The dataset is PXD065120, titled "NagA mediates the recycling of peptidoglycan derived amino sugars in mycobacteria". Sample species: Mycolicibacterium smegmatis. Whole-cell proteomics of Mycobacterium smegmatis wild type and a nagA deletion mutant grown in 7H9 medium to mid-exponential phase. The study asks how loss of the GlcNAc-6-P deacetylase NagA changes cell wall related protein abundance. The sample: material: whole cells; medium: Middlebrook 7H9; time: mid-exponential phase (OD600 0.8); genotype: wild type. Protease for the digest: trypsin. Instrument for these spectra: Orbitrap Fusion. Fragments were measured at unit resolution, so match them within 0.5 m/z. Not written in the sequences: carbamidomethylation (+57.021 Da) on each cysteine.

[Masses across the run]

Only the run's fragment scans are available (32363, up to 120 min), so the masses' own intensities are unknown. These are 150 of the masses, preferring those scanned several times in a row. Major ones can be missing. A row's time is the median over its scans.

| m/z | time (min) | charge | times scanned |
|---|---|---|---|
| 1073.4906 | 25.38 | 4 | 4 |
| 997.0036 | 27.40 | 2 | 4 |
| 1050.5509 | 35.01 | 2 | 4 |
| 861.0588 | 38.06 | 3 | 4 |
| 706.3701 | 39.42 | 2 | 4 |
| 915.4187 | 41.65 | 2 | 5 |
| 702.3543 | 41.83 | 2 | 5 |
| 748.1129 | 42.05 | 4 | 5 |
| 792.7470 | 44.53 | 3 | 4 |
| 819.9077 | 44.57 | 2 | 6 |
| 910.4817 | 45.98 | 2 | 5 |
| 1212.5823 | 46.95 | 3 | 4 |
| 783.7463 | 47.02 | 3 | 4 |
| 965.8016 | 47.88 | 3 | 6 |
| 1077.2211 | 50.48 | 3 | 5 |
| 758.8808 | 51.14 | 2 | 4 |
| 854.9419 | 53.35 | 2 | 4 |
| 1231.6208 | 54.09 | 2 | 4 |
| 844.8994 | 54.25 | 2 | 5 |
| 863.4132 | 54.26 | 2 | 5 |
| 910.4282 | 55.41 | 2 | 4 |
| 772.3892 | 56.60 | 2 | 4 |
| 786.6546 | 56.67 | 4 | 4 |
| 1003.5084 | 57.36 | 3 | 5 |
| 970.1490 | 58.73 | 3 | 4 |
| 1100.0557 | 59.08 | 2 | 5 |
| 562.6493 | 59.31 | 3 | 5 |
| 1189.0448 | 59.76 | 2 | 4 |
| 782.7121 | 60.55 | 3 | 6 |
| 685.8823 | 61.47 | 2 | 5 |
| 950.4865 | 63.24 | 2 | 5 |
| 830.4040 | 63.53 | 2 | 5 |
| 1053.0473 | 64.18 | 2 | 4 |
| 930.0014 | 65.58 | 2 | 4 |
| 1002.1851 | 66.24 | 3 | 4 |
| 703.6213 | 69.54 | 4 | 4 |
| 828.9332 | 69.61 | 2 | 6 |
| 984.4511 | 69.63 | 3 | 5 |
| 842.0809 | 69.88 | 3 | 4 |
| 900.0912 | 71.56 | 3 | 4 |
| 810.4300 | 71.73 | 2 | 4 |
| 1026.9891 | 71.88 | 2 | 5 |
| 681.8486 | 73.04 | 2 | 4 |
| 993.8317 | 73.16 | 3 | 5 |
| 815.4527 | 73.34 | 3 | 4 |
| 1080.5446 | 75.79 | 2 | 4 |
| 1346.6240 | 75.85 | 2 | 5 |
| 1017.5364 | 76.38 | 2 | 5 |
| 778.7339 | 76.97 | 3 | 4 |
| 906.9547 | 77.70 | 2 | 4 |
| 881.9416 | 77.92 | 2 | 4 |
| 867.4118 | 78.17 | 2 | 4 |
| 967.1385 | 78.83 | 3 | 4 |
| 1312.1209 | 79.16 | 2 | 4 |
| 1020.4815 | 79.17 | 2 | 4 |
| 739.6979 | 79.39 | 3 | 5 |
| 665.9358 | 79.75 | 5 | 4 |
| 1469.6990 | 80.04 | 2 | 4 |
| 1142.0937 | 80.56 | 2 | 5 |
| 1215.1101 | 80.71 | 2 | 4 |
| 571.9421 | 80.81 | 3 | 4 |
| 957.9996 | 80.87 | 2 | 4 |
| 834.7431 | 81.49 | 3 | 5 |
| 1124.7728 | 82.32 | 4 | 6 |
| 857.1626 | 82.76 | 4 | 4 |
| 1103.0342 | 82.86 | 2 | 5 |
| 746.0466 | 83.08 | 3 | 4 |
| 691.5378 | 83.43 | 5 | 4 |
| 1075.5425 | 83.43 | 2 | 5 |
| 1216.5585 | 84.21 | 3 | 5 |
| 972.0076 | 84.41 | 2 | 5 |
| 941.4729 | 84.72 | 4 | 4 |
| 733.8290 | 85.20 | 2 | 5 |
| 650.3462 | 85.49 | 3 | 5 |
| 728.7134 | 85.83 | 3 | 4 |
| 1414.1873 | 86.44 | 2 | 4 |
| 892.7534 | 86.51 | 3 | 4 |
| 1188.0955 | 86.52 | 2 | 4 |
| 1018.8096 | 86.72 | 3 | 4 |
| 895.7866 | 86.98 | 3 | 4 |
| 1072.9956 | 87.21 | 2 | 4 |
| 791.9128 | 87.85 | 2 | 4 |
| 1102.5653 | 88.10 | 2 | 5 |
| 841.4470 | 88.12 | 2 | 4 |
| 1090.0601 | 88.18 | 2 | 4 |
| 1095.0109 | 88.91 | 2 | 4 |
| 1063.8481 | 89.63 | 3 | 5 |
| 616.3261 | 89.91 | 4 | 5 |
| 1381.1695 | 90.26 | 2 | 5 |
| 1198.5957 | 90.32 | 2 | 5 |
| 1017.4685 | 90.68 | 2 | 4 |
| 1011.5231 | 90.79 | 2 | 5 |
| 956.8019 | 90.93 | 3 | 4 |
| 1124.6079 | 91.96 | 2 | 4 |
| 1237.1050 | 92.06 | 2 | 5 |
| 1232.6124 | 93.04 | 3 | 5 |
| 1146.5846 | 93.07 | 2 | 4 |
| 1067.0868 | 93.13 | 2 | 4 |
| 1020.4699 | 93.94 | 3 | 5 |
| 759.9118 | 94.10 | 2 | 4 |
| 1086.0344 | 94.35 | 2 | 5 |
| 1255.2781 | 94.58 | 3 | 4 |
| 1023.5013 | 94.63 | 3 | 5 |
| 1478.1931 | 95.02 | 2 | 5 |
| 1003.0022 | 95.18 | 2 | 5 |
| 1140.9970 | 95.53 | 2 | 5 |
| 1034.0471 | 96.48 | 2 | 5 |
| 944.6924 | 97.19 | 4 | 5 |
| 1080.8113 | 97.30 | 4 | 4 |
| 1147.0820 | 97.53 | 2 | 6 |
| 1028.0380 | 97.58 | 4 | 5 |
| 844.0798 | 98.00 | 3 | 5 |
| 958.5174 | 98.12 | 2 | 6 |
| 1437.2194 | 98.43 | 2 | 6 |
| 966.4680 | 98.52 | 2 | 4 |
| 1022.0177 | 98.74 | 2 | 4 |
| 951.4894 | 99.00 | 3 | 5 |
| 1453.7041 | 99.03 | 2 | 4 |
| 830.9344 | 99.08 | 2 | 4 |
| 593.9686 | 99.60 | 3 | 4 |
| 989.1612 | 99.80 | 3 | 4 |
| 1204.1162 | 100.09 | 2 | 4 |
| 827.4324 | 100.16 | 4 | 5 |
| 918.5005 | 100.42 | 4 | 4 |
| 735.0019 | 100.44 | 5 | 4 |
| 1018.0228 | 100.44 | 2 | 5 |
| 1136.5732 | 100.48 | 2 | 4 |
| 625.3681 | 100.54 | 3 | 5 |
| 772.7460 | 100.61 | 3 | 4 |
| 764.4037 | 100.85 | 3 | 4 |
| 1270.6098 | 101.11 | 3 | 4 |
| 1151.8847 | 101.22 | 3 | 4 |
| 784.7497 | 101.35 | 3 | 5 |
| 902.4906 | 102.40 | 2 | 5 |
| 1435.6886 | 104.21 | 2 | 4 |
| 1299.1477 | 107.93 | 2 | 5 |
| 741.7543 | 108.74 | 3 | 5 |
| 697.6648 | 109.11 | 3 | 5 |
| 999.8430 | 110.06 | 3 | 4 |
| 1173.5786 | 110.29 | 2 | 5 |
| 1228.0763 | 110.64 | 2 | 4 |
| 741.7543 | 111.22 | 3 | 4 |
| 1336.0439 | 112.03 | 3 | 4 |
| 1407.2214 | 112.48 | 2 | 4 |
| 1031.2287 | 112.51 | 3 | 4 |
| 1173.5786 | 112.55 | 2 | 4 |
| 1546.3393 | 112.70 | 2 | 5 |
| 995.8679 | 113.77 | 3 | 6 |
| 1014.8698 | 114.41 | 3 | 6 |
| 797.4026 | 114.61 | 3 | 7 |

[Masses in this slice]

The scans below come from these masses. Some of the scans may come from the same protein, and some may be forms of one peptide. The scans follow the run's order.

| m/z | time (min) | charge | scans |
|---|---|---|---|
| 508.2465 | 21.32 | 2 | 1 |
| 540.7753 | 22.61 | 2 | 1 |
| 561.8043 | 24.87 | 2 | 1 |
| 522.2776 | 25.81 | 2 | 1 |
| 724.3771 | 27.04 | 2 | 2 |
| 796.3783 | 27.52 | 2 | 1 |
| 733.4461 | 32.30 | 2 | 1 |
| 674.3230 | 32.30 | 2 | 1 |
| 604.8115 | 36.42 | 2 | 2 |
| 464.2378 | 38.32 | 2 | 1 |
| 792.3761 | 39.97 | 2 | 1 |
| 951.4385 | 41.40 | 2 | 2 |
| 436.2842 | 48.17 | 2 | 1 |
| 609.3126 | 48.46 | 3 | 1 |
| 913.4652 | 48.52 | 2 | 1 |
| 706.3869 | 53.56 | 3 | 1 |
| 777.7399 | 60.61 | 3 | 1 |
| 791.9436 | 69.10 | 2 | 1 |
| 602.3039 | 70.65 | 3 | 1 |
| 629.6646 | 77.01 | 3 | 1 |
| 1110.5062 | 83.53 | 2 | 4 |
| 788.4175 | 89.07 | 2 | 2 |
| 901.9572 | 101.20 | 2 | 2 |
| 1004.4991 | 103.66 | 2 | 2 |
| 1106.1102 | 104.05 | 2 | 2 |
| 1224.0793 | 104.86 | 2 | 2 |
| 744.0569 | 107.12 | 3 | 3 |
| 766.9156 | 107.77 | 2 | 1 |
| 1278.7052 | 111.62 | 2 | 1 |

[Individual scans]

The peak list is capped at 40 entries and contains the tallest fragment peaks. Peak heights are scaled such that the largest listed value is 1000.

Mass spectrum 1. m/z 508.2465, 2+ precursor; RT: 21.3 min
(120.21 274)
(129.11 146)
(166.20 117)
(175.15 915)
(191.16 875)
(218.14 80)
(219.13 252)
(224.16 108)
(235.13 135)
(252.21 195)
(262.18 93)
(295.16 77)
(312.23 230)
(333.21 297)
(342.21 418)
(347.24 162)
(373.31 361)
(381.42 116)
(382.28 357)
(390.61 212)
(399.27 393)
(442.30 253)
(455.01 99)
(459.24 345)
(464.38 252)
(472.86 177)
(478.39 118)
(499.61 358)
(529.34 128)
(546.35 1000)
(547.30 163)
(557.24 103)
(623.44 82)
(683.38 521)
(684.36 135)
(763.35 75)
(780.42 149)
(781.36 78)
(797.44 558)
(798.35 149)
Candidates, best first:
* AFNHSFHR 99%
Fragment matches: y4 at 546.35 | y1 at 175.15 | a2 at 191.16 | y6 at 797.44 | y5 at 683.38 | y5^2 at 342.21 | y6^2 at 399.27 | precursor-18^2 at 499.61 | y3 at 459.24 | b3 at 333.21 | immonium F at 120.21 | y3-17 or a4 at 442.30 | b2 at 219.13 | y2 at 312.23 | y7^2 at 472.86 | y4+i at 547.30 | y6-17 at 780.42 | y6+i at 798.35 | y5+i at 684.36 | y4-17 or a5 at 529.34 | b5 at 557.24 | y6-17+i at 781.36 | y2-17 at 295.16

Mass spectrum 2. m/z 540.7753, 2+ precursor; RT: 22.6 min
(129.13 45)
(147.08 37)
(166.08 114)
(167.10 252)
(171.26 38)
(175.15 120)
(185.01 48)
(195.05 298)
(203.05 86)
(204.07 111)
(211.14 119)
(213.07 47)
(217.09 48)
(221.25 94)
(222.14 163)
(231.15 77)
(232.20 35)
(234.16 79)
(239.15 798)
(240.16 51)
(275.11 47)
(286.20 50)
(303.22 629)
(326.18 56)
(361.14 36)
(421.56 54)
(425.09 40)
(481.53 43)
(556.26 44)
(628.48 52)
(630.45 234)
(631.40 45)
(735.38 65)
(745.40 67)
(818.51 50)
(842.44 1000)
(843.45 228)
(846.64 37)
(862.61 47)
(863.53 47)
Candidates, best first:
* THPDLVDQR 99%
Fragment matches: y7 at 842.44 | b2 at 239.15 | y2 at 303.22 | y5 at 630.45 | y7+i at 843.45 | b2-17 at 222.14 | y1 at 175.15 | a2 at 211.14 | b2-18 at 221.25 | y6 at 745.40 | y2-17 at 286.20 | y5+i at 631.40

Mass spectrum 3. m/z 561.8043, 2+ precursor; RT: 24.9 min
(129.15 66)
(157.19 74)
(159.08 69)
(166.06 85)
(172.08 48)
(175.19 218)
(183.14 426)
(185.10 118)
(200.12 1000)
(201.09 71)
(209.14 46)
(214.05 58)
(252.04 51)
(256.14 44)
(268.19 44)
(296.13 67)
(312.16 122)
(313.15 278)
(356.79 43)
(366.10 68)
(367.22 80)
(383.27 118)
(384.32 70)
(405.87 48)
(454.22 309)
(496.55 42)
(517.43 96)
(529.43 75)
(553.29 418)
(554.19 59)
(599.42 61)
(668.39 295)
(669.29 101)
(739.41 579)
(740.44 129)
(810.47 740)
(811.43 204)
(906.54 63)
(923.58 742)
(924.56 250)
Candidates, best first:
* AQLAADVAAHR 99%
Fragment matches: b2 at 200.12 | y9 at 923.58 | y8 at 810.47 | y7 at 739.41 | b2-17 at 183.14 | y4 at 454.22 | y6 at 668.39 | b3 at 313.15 | y9+i at 924.56 | y1 at 175.19 | b8 at 740.44 | y2 at 312.16 | y3 at 383.27 | y10-18^2 at 517.43 | b4-17 at 367.22 | y1-18 at 157.19 | b3-17 at 296.13 | y9-17 at 906.54 | a2 at 172.08 | y8^2 at 405.87

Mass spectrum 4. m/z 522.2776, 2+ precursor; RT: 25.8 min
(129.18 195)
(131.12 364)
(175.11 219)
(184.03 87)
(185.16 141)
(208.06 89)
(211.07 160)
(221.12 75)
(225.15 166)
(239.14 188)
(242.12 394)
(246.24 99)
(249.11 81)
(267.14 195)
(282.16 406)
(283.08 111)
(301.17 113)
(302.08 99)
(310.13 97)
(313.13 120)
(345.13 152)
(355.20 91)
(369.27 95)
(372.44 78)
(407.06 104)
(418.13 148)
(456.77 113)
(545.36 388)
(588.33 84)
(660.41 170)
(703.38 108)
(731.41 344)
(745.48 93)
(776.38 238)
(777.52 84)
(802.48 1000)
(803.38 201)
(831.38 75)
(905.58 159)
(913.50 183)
Candidates, best first:
* LQAADAEVAR 99%
Fragment matches: y8 at 802.48 | b2 at 242.12 | y5 at 545.36 | y7 at 731.41 | y1 at 175.11 | y8+i at 803.38 | y9-17 at 913.50 | y6 at 660.41 | b2-17 at 225.15 | y3 at 345.13 | b3 at 313.13 | y2 at 246.24

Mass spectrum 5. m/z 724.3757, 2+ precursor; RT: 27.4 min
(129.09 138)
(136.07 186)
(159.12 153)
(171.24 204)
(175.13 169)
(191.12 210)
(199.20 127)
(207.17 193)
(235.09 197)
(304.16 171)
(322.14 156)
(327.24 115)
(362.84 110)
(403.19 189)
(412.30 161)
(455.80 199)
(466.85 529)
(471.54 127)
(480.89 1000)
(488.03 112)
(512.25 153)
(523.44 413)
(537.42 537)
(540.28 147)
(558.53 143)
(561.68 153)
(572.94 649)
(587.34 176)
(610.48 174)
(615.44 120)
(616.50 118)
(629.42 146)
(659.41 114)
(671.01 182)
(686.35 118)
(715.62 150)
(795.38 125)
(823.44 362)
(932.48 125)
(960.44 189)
Candidates, best first:
* YASVHGAHHIALTA 99%
Fragment matches: b9^2 at 480.89 | b11^2 at 572.94 | b10^2 at 537.42 | b8 at 823.44 | y2 at 191.12 | b2 at 235.09 | a2 at 207.17 | b9 at 960.44 | b4-18 at 403.19 | a6 at 587.34 | y3 or b3-18 at 304.16 | b8^2 at 412.30 | b3 at 322.14 | precursor-18^2 at 715.62 | b5-18 at 540.28 | b12^2 at 629.42 | a8 at 795.38 | a9 at 932.48 | b7 at 686.35

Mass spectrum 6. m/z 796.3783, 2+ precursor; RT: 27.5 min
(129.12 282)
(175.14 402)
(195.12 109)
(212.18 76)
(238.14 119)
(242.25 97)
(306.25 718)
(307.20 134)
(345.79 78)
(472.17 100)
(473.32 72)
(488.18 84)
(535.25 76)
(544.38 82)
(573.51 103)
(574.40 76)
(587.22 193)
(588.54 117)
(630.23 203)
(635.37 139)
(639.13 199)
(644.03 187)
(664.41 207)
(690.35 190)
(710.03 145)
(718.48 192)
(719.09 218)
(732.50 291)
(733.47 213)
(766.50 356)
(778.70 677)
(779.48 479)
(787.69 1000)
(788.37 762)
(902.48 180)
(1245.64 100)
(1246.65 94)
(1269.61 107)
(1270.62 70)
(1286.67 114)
Candidates, best first:
* LSDRDEADRLDMR 99%
Fragment matches: precursor-18^2 at 787.69 | y2 at 306.25 | y1 at 175.14 | y10^2 at 639.13 | b5 at 587.22 | y5 at 690.35 | b11^2 at 644.03 | b8 at 902.48 | b11 at 1286.67 | b11-17 at 1269.61 | b4 at 472.17 | b11-17+i at 1270.62

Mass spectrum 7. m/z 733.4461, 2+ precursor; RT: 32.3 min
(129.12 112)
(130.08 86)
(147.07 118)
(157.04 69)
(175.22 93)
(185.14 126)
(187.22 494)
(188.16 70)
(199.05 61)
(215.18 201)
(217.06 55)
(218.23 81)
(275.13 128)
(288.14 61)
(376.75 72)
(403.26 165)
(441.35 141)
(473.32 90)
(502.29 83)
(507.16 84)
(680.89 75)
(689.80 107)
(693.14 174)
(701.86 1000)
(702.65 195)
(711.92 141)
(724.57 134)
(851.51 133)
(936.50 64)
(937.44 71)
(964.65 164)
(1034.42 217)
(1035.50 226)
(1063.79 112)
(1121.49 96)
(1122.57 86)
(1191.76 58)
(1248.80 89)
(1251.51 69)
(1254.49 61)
Candidates, best first:
* IAAATRPAVIVGAGAK 99%
Fragment matches: y5 at 403.26 | b10 at 964.65 | precursor-18^2 at 724.57 | b9 at 851.51 | y3 at 275.13 | b2 at 185.14 | y1 at 147.07 | y1-18 at 129.12 | b11 at 1063.79 | b14 at 1248.80 | y6 at 502.29 | y2 at 218.23 | b8^2 at 376.75 | a2 at 157.04 | b13 at 1191.76

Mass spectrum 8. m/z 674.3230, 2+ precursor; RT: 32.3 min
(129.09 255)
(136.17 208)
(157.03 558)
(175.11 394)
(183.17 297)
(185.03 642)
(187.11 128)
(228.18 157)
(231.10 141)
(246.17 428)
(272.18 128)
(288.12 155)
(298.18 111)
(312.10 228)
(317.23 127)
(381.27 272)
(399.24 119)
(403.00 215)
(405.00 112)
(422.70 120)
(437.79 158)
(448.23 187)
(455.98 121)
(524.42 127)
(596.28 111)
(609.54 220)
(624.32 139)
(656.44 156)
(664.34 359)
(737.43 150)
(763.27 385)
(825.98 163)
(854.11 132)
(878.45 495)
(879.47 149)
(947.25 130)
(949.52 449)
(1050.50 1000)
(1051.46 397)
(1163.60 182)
Candidates, best first:
* SPITADVSESDAR 99%
Fragment matches: y10 at 1050.50 | b2 at 185.03 | a2 at 157.03 | y8 at 878.45 | y9 at 949.52 | y2 at 246.17 | y10+i at 1051.46 | y1 at 175.11 | y7 at 763.27 | y6 at 664.34 | b4-18 at 381.27 | y4 at 448.23 | y11 at 1163.60 | y2-18 at 228.18 | y8+i at 879.47 | b4 at 399.24 | b3 at 298.18

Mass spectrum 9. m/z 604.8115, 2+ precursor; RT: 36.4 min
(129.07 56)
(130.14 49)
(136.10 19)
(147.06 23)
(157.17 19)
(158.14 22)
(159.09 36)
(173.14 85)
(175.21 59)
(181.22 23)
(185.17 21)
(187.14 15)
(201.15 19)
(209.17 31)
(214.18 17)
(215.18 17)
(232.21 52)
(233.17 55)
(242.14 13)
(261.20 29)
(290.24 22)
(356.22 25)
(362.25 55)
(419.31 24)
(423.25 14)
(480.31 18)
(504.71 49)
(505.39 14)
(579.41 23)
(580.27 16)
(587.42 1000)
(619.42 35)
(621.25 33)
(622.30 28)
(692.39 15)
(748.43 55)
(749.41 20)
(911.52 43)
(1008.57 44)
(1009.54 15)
Candidates, best first:
* TVPYESLSGGAK 99%
Fragment matches: a2 at 173.14 | y1-18 at 129.07 | y8 at 748.43 | y10 at 1008.57 | y9 at 911.52 | y7 at 619.42 | y5 at 419.31 | y1 at 147.06 | y8+i at 749.41 | immonium Y at 136.10 | y10+i at 1009.54

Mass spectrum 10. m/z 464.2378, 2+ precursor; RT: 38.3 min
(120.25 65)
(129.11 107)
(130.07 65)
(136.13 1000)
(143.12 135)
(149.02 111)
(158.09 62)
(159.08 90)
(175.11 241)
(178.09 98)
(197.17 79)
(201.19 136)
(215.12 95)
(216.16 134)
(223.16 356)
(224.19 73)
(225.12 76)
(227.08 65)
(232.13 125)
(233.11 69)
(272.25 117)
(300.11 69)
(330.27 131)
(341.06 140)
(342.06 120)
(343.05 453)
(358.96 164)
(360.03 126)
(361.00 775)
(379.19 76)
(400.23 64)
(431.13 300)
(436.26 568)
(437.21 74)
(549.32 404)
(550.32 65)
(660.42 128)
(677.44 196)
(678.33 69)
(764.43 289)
Candidates, best first:
* YSQLGFGR 99%
Fragment matches: y4 at 436.26 | y5 at 549.32 | a2 at 223.16 | y7 at 764.43 | y1 at 175.11 | y6 at 677.44 | y6-17 at 660.42 | y2 at 232.13 | y2-17 at 215.12 | y4+i at 437.21 | immonium F at 120.25 | y5+i at 550.32 | y1-17 at 158.09

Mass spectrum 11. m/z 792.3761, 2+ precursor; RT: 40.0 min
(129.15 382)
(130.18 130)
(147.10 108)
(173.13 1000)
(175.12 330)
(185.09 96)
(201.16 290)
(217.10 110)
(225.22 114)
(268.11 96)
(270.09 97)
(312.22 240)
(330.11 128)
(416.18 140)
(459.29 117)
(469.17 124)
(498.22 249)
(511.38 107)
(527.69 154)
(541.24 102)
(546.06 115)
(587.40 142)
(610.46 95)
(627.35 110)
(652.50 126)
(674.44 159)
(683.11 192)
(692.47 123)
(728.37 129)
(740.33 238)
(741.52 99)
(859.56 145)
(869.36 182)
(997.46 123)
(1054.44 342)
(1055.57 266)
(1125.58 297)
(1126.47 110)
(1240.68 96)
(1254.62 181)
Candidates, best first:
* TVEEAGQELEWHR 99%
Fragment matches: a2 at 173.13 | y8 at 1054.44 | y1 at 175.12 | y9 at 1125.58 | b2 at 201.16 | y8+i at 1055.57 | y3 at 498.22 | y2 or b3-18 at 312.22 | y5 at 740.33 | y6 at 869.36 | y10 at 1254.62 | y8^2 at 527.69 | b6 at 587.40 | b3 at 330.11 | y7 at 997.46 | y11^2 at 692.47 | b4 at 459.29 | y4 at 627.35 | y9+i at 1126.47 | y5+i at 741.52

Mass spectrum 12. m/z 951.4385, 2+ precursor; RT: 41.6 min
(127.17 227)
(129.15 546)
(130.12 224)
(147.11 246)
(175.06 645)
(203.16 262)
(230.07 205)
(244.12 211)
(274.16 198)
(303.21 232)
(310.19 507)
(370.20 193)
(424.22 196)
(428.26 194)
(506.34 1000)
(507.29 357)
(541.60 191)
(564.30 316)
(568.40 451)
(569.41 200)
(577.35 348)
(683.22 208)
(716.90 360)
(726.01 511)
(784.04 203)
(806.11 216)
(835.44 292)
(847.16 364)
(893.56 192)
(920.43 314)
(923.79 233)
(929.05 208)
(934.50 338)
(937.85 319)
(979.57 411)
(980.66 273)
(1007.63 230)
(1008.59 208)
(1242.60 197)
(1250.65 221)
Candidates, best first:
* AMNDGTAGGYATNTAPVYK 90%
Fragment matches: y4 at 506.34 | a2 at 175.06 | y1-18 at 129.15 | y2 at 310.19 | y4+i at 507.29 | y5 at 577.35 | y10^2 at 564.30 | b10-18 at 920.43 | b2 at 203.16 | y1 at 147.11 | y8 at 893.56

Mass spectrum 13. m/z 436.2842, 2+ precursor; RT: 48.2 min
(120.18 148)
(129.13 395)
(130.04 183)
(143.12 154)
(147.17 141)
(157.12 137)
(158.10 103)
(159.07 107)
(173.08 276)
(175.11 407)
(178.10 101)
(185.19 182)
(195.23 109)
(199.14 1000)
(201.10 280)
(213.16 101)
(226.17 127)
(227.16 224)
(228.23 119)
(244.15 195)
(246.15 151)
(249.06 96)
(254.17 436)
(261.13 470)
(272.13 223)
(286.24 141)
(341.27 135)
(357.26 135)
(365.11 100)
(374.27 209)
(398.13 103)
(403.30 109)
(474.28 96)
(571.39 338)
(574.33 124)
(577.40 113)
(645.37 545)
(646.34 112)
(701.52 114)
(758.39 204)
Candidates, best first:
* LIASLLNK 99%
Fragment matches: a2 at 199.14 | y6 at 645.37 | y2 at 261.13 | y1-18 at 129.13 | b2 at 227.16 | y3 at 374.27 | y7 at 758.39 | y2-17 or y4^2 at 244.15 | y1 at 147.17 | a4 or y3-17 at 357.26 | y5 at 574.33 | y6+i at 646.34

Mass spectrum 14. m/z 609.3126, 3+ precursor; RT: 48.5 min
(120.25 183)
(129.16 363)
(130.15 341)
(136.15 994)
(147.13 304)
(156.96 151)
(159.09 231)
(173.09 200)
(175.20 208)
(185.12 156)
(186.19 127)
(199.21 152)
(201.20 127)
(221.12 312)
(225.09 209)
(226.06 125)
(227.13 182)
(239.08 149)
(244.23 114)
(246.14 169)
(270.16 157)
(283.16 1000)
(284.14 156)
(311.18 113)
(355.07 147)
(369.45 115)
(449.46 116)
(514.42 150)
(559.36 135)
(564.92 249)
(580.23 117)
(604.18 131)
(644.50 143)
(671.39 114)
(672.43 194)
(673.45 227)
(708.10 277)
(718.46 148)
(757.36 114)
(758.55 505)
Candidates, best first:
* YFTATGRPTGEWAAAVK 90%
Fragment matches: a2 at 283.16 | immonium Y at 136.15 | y15^2 at 758.55 | y1-18 at 129.16 | y1 at 147.13 | y14^2 at 708.10 | immonium W at 159.09 | y13^2 at 672.43 | immonium F at 120.25 | y2 at 246.14 | y7-17 at 757.36 | b2 at 311.18

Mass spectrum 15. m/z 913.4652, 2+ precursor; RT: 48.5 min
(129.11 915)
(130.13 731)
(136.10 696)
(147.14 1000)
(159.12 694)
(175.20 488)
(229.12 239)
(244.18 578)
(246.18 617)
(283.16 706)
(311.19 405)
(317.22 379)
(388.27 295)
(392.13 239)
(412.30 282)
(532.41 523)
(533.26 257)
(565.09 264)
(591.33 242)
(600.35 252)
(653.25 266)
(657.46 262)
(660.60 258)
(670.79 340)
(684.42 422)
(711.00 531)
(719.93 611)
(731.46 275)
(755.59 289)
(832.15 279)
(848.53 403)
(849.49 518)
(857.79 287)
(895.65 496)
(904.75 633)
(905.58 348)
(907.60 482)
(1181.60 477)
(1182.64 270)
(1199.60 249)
Same neutral mass as scan 14, at another charge and at about the same time. Shared peaks include scan 14's b2, y1 and y2.
Candidates, best first:
* YFTATGRPTGEWAAAVK 99%
Fragment matches: y1 at 147.14 | y1-18 at 129.11 | a2 at 283.16 | immonium W at 159.12 | precursor-18^2 at 904.75 | y2 at 246.18 | b13^2 at 719.93 | b11 at 1181.60 | b12^2 at 684.42 | b2 at 311.19 | y3 at 317.22 | y4 at 388.27 | b14^2 at 755.59 | b3 at 412.30 | y16^2 at 832.15 | b11+i at 1182.64 | b11^2 at 591.33 | y2-17 at 229.12

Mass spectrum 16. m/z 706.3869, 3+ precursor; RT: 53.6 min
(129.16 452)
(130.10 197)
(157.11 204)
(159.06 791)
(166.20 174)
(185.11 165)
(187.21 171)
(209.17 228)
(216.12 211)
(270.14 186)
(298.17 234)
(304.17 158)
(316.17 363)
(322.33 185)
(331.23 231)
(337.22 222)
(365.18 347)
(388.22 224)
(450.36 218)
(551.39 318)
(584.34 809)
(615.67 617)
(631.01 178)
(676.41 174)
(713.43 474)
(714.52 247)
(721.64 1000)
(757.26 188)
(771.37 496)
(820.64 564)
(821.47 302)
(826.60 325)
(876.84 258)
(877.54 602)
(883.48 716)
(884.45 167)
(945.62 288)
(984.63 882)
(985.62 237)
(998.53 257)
Candidates, best first:
* GVAHLVVPDEVQVIQSDRR 90%
Fragment matches: y12^2 at 721.64 | y10^2 at 615.67 | y14^2 at 820.64 | y13^2 at 771.37 | a2 at 129.16 | b4 at 365.18 | y16^2 at 945.62 | y15^2 at 876.84 | y2 at 331.23 | a4 at 337.22 | a5 at 450.36 | b2 at 157.11 | y16^3 at 631.01 | y2^2 at 166.20 | b7 at 676.41

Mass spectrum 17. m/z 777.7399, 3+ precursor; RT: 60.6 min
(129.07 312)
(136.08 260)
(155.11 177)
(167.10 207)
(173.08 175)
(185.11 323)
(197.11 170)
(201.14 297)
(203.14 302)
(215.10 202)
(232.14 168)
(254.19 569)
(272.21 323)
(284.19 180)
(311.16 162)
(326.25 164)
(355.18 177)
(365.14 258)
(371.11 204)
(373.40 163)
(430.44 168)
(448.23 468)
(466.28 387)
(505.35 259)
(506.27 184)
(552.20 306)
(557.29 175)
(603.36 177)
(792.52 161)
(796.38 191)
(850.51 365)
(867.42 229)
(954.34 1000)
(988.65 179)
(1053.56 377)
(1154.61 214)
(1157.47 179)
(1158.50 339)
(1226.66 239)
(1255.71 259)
Candidates, best first:
* EAQVVAEAAHVTHAASVAALTER 90%
Fragment matches: y3^2 at 203.14 | b2 at 201.14 | y12 at 1226.66 | y17^2 at 867.42 | y10 at 988.65 | a2 at 173.08 | b3-18 at 311.16

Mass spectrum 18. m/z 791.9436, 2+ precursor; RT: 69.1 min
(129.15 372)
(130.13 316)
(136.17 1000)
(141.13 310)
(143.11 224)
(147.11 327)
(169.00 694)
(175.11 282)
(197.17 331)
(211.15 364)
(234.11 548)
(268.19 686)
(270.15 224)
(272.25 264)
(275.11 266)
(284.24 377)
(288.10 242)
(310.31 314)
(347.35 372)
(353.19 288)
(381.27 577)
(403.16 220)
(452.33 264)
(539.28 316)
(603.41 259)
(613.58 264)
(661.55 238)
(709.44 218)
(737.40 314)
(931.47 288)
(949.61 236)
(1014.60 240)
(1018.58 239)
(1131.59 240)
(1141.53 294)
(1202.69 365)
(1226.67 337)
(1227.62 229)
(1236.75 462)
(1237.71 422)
Candidates, best first:
* APVLALSGNVESAVAGK 99%
Fragment matches: b2 at 169.00 | b3 at 268.19 | b4 at 381.27 | y1-18 at 129.15 | y13 at 1202.69 | y1 at 147.11 | a2 at 141.13 | y10 at 931.47 | a4 at 353.19 | y3 at 275.11 | b5 at 452.33 | y12 at 1131.59 | y11 at 1018.58 | y7 at 661.55 | b8 at 709.44

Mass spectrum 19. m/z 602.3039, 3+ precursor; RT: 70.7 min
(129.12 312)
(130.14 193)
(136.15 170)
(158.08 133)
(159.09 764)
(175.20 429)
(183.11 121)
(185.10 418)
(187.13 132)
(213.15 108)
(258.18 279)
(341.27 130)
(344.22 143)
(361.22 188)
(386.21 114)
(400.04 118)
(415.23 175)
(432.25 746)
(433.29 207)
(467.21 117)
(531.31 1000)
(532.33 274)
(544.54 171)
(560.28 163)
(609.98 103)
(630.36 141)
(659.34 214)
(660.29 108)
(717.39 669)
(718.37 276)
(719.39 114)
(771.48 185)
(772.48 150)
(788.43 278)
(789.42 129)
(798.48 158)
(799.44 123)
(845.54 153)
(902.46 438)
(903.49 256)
Candidates, best first:
* KIVSDGNGMNAWVAWR via the M+1 peak 90%
Fragment matches: y4 at 531.31 | immonium W at 159.09 | y3 at 432.25 | y5 at 717.39 | y7 or b9 at 902.46 | y1 at 175.20 | y6 at 788.43 | y5+i at 718.37 | y4+i at 532.33 | y3+i at 433.29 | y2 at 361.22 | b8 at 771.48 | y3-17 at 415.23 | b11^2 at 544.54 | y2-17 at 344.22 | y1-17 at 158.08 | b3 at 341.27 | y6+i at 789.42 | b8^2 at 386.21

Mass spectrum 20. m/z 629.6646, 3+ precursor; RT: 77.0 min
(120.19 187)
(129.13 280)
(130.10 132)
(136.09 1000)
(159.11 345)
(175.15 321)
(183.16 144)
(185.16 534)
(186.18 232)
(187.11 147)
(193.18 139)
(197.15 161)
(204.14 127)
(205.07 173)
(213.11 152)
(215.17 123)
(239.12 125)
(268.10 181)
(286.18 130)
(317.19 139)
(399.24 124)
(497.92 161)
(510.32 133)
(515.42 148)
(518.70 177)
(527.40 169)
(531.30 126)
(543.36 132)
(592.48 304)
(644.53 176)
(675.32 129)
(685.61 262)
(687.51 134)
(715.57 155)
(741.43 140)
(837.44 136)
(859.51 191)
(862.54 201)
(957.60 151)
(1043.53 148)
Candidates, best first:
* YGMNITHILLNNGELGK 90%
Fragment matches: immonium Y at 136.09 | y3^2 at 159.11 | y1-18 at 129.13 | y9 at 957.60 | b9 at 1043.53 | y3 at 317.19 | a2 at 193.18 | y2 at 204.14

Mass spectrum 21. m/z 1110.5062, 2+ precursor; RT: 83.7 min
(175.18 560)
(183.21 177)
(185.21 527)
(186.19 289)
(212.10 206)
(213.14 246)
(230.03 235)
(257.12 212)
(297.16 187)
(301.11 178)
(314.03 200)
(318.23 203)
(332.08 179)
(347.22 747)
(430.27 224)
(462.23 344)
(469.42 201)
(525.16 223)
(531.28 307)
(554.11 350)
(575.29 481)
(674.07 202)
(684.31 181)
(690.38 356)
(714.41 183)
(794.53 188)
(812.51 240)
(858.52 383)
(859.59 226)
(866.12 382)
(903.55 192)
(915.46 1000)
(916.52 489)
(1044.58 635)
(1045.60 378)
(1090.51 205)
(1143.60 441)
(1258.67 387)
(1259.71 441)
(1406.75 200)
Candidates, best first:
* AGQTDDGGLFDVEGPADIDTAR 99%
Fragment matches: y9 at 915.46 | y3 at 347.22 | y10 at 1044.58 | y1 at 175.18 | y9+i at 916.52 | y5 at 575.29 | y11 at 1143.60 | y12 at 1258.67 | y8 at 858.52 | y10+i at 1045.60 | y6 at 690.38 | y4 at 462.23 | y8+i at 859.59 | b3 at 257.12 | b8-18 at 684.31

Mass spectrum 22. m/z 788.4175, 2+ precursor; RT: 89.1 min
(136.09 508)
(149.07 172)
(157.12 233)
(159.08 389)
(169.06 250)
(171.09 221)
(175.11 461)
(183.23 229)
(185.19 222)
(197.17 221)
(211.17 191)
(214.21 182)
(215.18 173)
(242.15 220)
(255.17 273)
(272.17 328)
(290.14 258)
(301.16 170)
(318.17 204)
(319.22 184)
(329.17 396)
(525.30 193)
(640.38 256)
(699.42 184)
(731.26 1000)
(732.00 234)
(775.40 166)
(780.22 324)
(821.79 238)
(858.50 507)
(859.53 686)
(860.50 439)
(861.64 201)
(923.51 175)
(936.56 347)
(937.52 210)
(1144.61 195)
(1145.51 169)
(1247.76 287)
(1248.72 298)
Candidates, best first:
* DGRPVDFGSFLIPR 99%
Fragment matches: y13^2 at 731.26 | y1 at 175.11 | b3 at 329.17 | y8 at 936.56 | y2 at 272.17 | y11 at 1247.76 | y2-17 at 255.17 | b6 at 640.38 | y1-18 at 157.12 | y8+i at 937.52 | b5 at 525.30 | a3 at 301.16

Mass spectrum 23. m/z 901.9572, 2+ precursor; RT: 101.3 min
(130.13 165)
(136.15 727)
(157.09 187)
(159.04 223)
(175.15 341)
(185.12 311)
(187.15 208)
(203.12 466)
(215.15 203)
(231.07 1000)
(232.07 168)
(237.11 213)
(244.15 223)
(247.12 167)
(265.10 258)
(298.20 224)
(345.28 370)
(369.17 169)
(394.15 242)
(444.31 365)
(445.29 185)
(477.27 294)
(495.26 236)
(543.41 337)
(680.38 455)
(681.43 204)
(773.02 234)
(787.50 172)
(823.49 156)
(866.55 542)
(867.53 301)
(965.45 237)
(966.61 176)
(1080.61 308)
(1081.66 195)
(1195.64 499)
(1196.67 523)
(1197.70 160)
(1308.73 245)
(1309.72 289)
Candidates, best first:
* TEYTIDDVWHVVGLR 99%
Fragment matches: b2 at 231.07 | immonium Y at 136.15 | y7 at 866.55 | y10 at 1195.64 | a2 at 203.12 | y6 at 680.38 | y3 at 345.28 | y4 at 444.31 | y1 at 175.15 | y5 at 543.41 | y9 at 1080.61 | y7+i at 867.53 | b4-18 at 477.27 | y11 at 1308.73 | b3 at 394.15 | y8 at 965.45 | b4 at 495.26 | immonium W at 159.04 | y6+i at 681.43 | y9+i at 1081.66 | y1-18 at 157.09 | y8+i at 966.61

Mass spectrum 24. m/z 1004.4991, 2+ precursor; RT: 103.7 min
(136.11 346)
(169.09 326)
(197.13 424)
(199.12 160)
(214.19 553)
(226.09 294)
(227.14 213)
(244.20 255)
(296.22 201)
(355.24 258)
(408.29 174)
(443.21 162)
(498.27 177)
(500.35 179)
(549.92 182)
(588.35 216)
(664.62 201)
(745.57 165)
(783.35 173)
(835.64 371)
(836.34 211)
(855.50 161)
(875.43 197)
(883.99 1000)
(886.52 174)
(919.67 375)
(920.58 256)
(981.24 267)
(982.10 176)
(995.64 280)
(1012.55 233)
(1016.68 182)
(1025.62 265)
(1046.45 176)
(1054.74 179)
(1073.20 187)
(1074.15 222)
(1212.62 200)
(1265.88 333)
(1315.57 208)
Candidates, best first:
* QIPQESIDELDEIGFFK 90%
Fragment matches: y15^2 at 883.99 | a2 at 214.19 | y14^2 at 835.64 | precursor-18^2 at 995.64 | y10 at 1212.62 | y4 at 498.27 | y7 at 855.50

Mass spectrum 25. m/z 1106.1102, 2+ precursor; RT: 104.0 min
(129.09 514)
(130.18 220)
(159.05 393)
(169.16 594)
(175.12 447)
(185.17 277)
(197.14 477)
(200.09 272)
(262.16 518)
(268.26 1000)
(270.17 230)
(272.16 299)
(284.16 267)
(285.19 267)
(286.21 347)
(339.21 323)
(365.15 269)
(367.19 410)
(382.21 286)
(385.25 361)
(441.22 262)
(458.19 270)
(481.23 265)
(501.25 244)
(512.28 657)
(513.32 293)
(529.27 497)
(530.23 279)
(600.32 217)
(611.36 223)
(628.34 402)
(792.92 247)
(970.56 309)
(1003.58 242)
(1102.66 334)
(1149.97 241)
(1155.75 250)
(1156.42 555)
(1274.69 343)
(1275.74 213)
Candidates, best first:
* FNPVAVPVLGDVGVTASALTQR 90%
Fragment matches: b5-17 at 512.28 | b2 at 262.16 | b5 at 529.27 | y1 at 175.12 | b6 at 628.34 | y13 at 1274.69 | y11 at 1102.66 | b5-17+i at 513.32 | b4 at 458.19 | b4-17 at 441.22 | y16^2 at 792.92 | a5 at 501.25 | y10 at 1003.58 | b6-17 at 611.36 | a6 at 600.32 | y13+i at 1275.74

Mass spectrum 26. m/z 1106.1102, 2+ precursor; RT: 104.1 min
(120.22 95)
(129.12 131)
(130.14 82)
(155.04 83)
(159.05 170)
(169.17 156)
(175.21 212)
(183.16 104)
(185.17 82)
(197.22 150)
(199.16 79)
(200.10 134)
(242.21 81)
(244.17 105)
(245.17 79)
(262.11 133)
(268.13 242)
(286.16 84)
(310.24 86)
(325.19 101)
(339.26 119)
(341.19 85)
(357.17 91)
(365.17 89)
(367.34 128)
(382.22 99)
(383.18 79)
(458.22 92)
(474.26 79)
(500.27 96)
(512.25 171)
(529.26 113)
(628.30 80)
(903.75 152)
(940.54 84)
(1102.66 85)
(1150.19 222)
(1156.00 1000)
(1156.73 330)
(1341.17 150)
The same precursor as scan 25 and at about the same time. Shared peaks include that scan's b2, b4, b5, b6, y1 and y11.
Candidates, best first:
* FNPVAVPVLGDVGVTASALTQR 90%
Fragment matches: y1 at 175.21 | b5-17 at 512.25 | b2 at 262.11 | b5 at 529.26 | b2-18 at 244.17 | y4-17 at 500.27 | b4 at 458.22 | y11 at 1102.66 | b3-18 at 341.19 | y2-17 at 286.16 | b6 at 628.30

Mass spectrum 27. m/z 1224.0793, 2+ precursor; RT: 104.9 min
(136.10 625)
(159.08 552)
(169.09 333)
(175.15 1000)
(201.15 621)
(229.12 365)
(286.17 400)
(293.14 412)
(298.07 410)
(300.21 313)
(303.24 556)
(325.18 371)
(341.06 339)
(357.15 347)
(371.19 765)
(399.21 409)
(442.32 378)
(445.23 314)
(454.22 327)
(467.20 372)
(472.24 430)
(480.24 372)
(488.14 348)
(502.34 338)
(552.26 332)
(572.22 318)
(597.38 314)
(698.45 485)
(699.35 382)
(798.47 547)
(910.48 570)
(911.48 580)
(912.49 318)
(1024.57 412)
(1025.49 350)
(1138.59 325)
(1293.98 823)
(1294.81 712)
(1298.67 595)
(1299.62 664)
Candidates, best first:
* SSEYEVWQTSLLNPDFAAYAR 90%
Fragment matches: y1 or b2 at 175.15 | immonium Y at 136.10 | y8 at 910.48 | immonium W at 159.08 | y6 at 698.45 | y9 at 1024.57 | b3-18 at 286.17 | b4 at 467.20 | y4 at 480.24

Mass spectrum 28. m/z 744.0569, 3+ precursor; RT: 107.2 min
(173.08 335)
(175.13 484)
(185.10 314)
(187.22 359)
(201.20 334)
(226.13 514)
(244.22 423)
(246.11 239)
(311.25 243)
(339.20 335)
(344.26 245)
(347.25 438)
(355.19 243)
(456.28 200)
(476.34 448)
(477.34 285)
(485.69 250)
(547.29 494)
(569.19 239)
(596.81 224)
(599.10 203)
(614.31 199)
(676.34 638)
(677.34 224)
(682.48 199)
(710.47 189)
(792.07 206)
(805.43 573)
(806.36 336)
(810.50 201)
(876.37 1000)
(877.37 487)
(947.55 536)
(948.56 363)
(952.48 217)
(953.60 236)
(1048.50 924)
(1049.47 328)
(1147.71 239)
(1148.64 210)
Candidates, best first:
* AATITELQAALVTAAEEAETAR 99%
Fragment matches: y8 at 876.37 | y10 at 1048.50 | y6 at 676.34 | y7 at 805.43 | y9 at 947.55 | b3-18 at 226.13 | y5 at 547.29 | y8+i at 877.37 | y1 at 175.13 | y4 at 476.34 | y3 at 347.25 | b3 at 244.22 | y9+i at 948.56 | y7+i at 806.36 | y10+i at 1049.47 | y2 at 246.11 | y11 at 1147.71 | b10-17 at 953.60 | y6+i at 677.34 | b10-18 at 952.48 | y11+i at 1148.64 | b8-18 at 810.50 | b7-18 at 682.48

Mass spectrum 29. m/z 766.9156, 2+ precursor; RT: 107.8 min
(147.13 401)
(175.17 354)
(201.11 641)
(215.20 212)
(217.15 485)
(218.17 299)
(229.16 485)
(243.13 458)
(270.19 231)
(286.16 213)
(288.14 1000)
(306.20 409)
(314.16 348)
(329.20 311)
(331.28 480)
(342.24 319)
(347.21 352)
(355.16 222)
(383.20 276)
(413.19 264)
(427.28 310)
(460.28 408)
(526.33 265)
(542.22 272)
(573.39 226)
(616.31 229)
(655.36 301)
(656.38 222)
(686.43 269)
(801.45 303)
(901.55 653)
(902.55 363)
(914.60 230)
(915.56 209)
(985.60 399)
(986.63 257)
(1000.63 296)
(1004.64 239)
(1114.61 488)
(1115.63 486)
Candidates, best first:
* SSMIEALDLLIEAK 99%
Fragment matches: b3-18 at 288.14 | y10 at 1114.61 | b3 at 306.20 | y4 at 460.28 | y1 or a2 at 147.13 | y9 at 985.60 | b2 at 175.17 | y3 at 347.21 | y7 at 801.45 | y2 at 218.17 | y6 at 686.43 | y9+i at 986.63 | y8 at 914.60 | y5 at 573.39

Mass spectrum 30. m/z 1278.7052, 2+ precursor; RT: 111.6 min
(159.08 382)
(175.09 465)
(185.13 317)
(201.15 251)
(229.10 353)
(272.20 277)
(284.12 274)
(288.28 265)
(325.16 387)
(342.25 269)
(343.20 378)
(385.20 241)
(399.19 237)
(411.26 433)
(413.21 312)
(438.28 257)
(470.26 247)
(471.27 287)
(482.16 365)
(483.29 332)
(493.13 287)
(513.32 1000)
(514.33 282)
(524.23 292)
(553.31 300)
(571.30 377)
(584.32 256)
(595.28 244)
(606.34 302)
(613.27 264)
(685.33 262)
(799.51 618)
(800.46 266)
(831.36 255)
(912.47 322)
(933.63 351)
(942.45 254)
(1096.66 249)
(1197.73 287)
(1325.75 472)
Candidates, best first:
* AIASIDLLFESAGATALINTAPLQR 99%
Fragment matches: y4 at 513.32 | y7 at 799.51 | y13 at 1325.75 | y1 at 175.09 | b4-18 at 325.16 | b4 at 343.20 | b6 at 571.30 | y8 at 912.47 | b2 at 185.13 | b6-18 at 553.31 | y11 at 1197.73 | y4+i at 514.33 | y7+i at 800.46 | y6 at 685.33 | b5-18 at 438.28 | y5 at 584.32 | y10 at 1096.66 | y3-17 at 399.19

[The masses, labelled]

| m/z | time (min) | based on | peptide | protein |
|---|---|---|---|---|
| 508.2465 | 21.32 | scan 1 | AFNHSFHR | Transcriptional regulator, MerR family protein (A0R1I4) |
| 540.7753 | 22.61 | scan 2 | THPDLVDQR | Thiamine pyrophosphate enzyme-like TPP binding protein (I7FSS5) |
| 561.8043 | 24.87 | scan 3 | AQLAADVAAHR | YhaN AAA domain-containing protein (A0R266) |
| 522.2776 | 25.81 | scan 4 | LQAADAEVAR | YhaN AAA domain-containing protein (A0R266) |
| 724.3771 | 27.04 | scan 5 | YASVHGAHHIALTA | YhaN AAA domain-containing protein (A0R266) |
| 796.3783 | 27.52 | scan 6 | LSDRDEADRLDMR | YhaN AAA domain-containing protein (A0R266) |
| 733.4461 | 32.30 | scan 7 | IAAATRPAVIVGAGAK | Thiamine pyrophosphate enzyme-like TPP binding protein (I7FSS5) |
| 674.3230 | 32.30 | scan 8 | SPITADVSESDAR | Transcriptional regulator, MerR family protein (A0R1I4) |
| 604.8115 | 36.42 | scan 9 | TVPYESLSGGAK | YhaN AAA domain-containing protein (A0R266) |
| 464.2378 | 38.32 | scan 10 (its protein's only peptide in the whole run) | YSQLGFGR | Deferrochelatase (I7GFA7) (rests on one peptide) |
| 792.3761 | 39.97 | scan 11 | TVEEAGQELEWHR | Thiamine pyrophosphate enzyme-like TPP binding protein (I7FSS5) |
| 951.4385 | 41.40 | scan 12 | AMNDGTAGGYATNTAPVYK | Flavin-dependent monooxygenase, oxygenase subunit HsaA (I7FLY1) |
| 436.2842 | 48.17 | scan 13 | LIASLLNK | Transcriptional regulator, MerR family protein (A0R1I4) |
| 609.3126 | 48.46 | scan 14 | YFTATGRPTGEWAAAVK | YhaN AAA domain-containing protein (A0R266) |
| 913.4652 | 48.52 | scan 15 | YFTATGRPTGEWAAAVK | YhaN AAA domain-containing protein (A0R266) |
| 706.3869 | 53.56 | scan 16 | GVAHLVVPDEVQVIQSDRR | Thiamine pyrophosphate enzyme-like TPP binding protein (I7FSS5) |
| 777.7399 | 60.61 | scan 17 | EAQVVAEAAHVTHAASVAALTER | YhaN AAA domain-containing protein (A0R266) |
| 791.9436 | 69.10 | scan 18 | APVLALSGNVESAVAGK | Thiamine pyrophosphate enzyme-like TPP binding protein (I7FSS5) |
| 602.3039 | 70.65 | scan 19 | KIVSDGNGMNAWVAWR via the M+1 peak | LYZ of Gallus gallus, a contaminant |
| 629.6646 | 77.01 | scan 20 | YGMNITHILLNNGELGK | Thiamine pyrophosphate enzyme-like TPP binding protein (I7FSS5) |
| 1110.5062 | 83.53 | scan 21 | AGQTDDGGLFDVEGPADIDTAR | YhaN AAA domain-containing protein (A0R266) |
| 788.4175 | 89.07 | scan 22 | DGRPVDFGSFLIPR | Flavin-dependent monooxygenase, oxygenase subunit HsaA (I7FLY1) |
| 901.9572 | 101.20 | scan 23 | TEYTIDDVWHVVGLR | Flavin-dependent monooxygenase, oxygenase subunit HsaA (I7FLY1) |
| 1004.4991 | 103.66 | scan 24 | QIPQESIDELDEIGFFK | Flavin-dependent monooxygenase, oxygenase subunit HsaA (I7FLY1) |
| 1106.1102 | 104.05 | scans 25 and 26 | FNPVAVPVLGDVGVTASALTQR | Thiamine pyrophosphate enzyme-like TPP binding protein (I7FSS5) |
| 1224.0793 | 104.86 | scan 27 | SSEYEVWQTSLLNPDFAAYAR | Thiamine pyrophosphate enzyme-like TPP binding protein (I7FSS5) |
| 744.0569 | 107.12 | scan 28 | AATITELQAALVTAAEEAETAR | YhaN AAA domain-containing protein (A0R266) |
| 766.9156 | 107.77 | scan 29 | SSMIEALDLLIEAK | YhaN AAA domain-containing protein (A0R266) |
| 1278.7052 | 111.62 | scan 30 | AIASIDLLFESAGATALINTAPLQR | Flavin-dependent monooxygenase, oxygenase subunit HsaA (I7FLY1) |

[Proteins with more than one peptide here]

- Scans 1, 8 and 13: 3 peptides of Transcriptional regulator, MerR family protein (MSMEG_4765, A0R1I4). These scans cover residues 66-73, 109-121 and 202-209 of its 220 residues.
- Scans 2, 7, 11, 16, 18, 20, 25, 26 and 27: 8 peptides of Thiamine pyrophosphate enzyme-like TPP binding protein (MSMEI_5442, I7FSS5). These scans cover residues 2-14, 210-226, 270-288, 315-330, 418-439, 442-450, 568-584 and 591-611 of its 651 residues.
- Scans 3, 4, 5, 6, 9, 14, 15, 17, 21, 28 and 29: 10 peptides of YhaN AAA domain-containing protein (MSMEG_5002, A0R266). These scans cover residues 38-51, 184-200, 202-211, 266-288, 299-320, 354-366, 540-572, 790-801 and 864-877 of its 877 residues.
- Scans 12, 22, 23, 24 and 30: 5 peptides of Flavin-dependent monooxygenase, oxygenase subunit HsaA (MSMEI_5877, I7FLY1). These scans cover residues 35-51, 162-190, 214-232 and 335-359 of its 396 residues.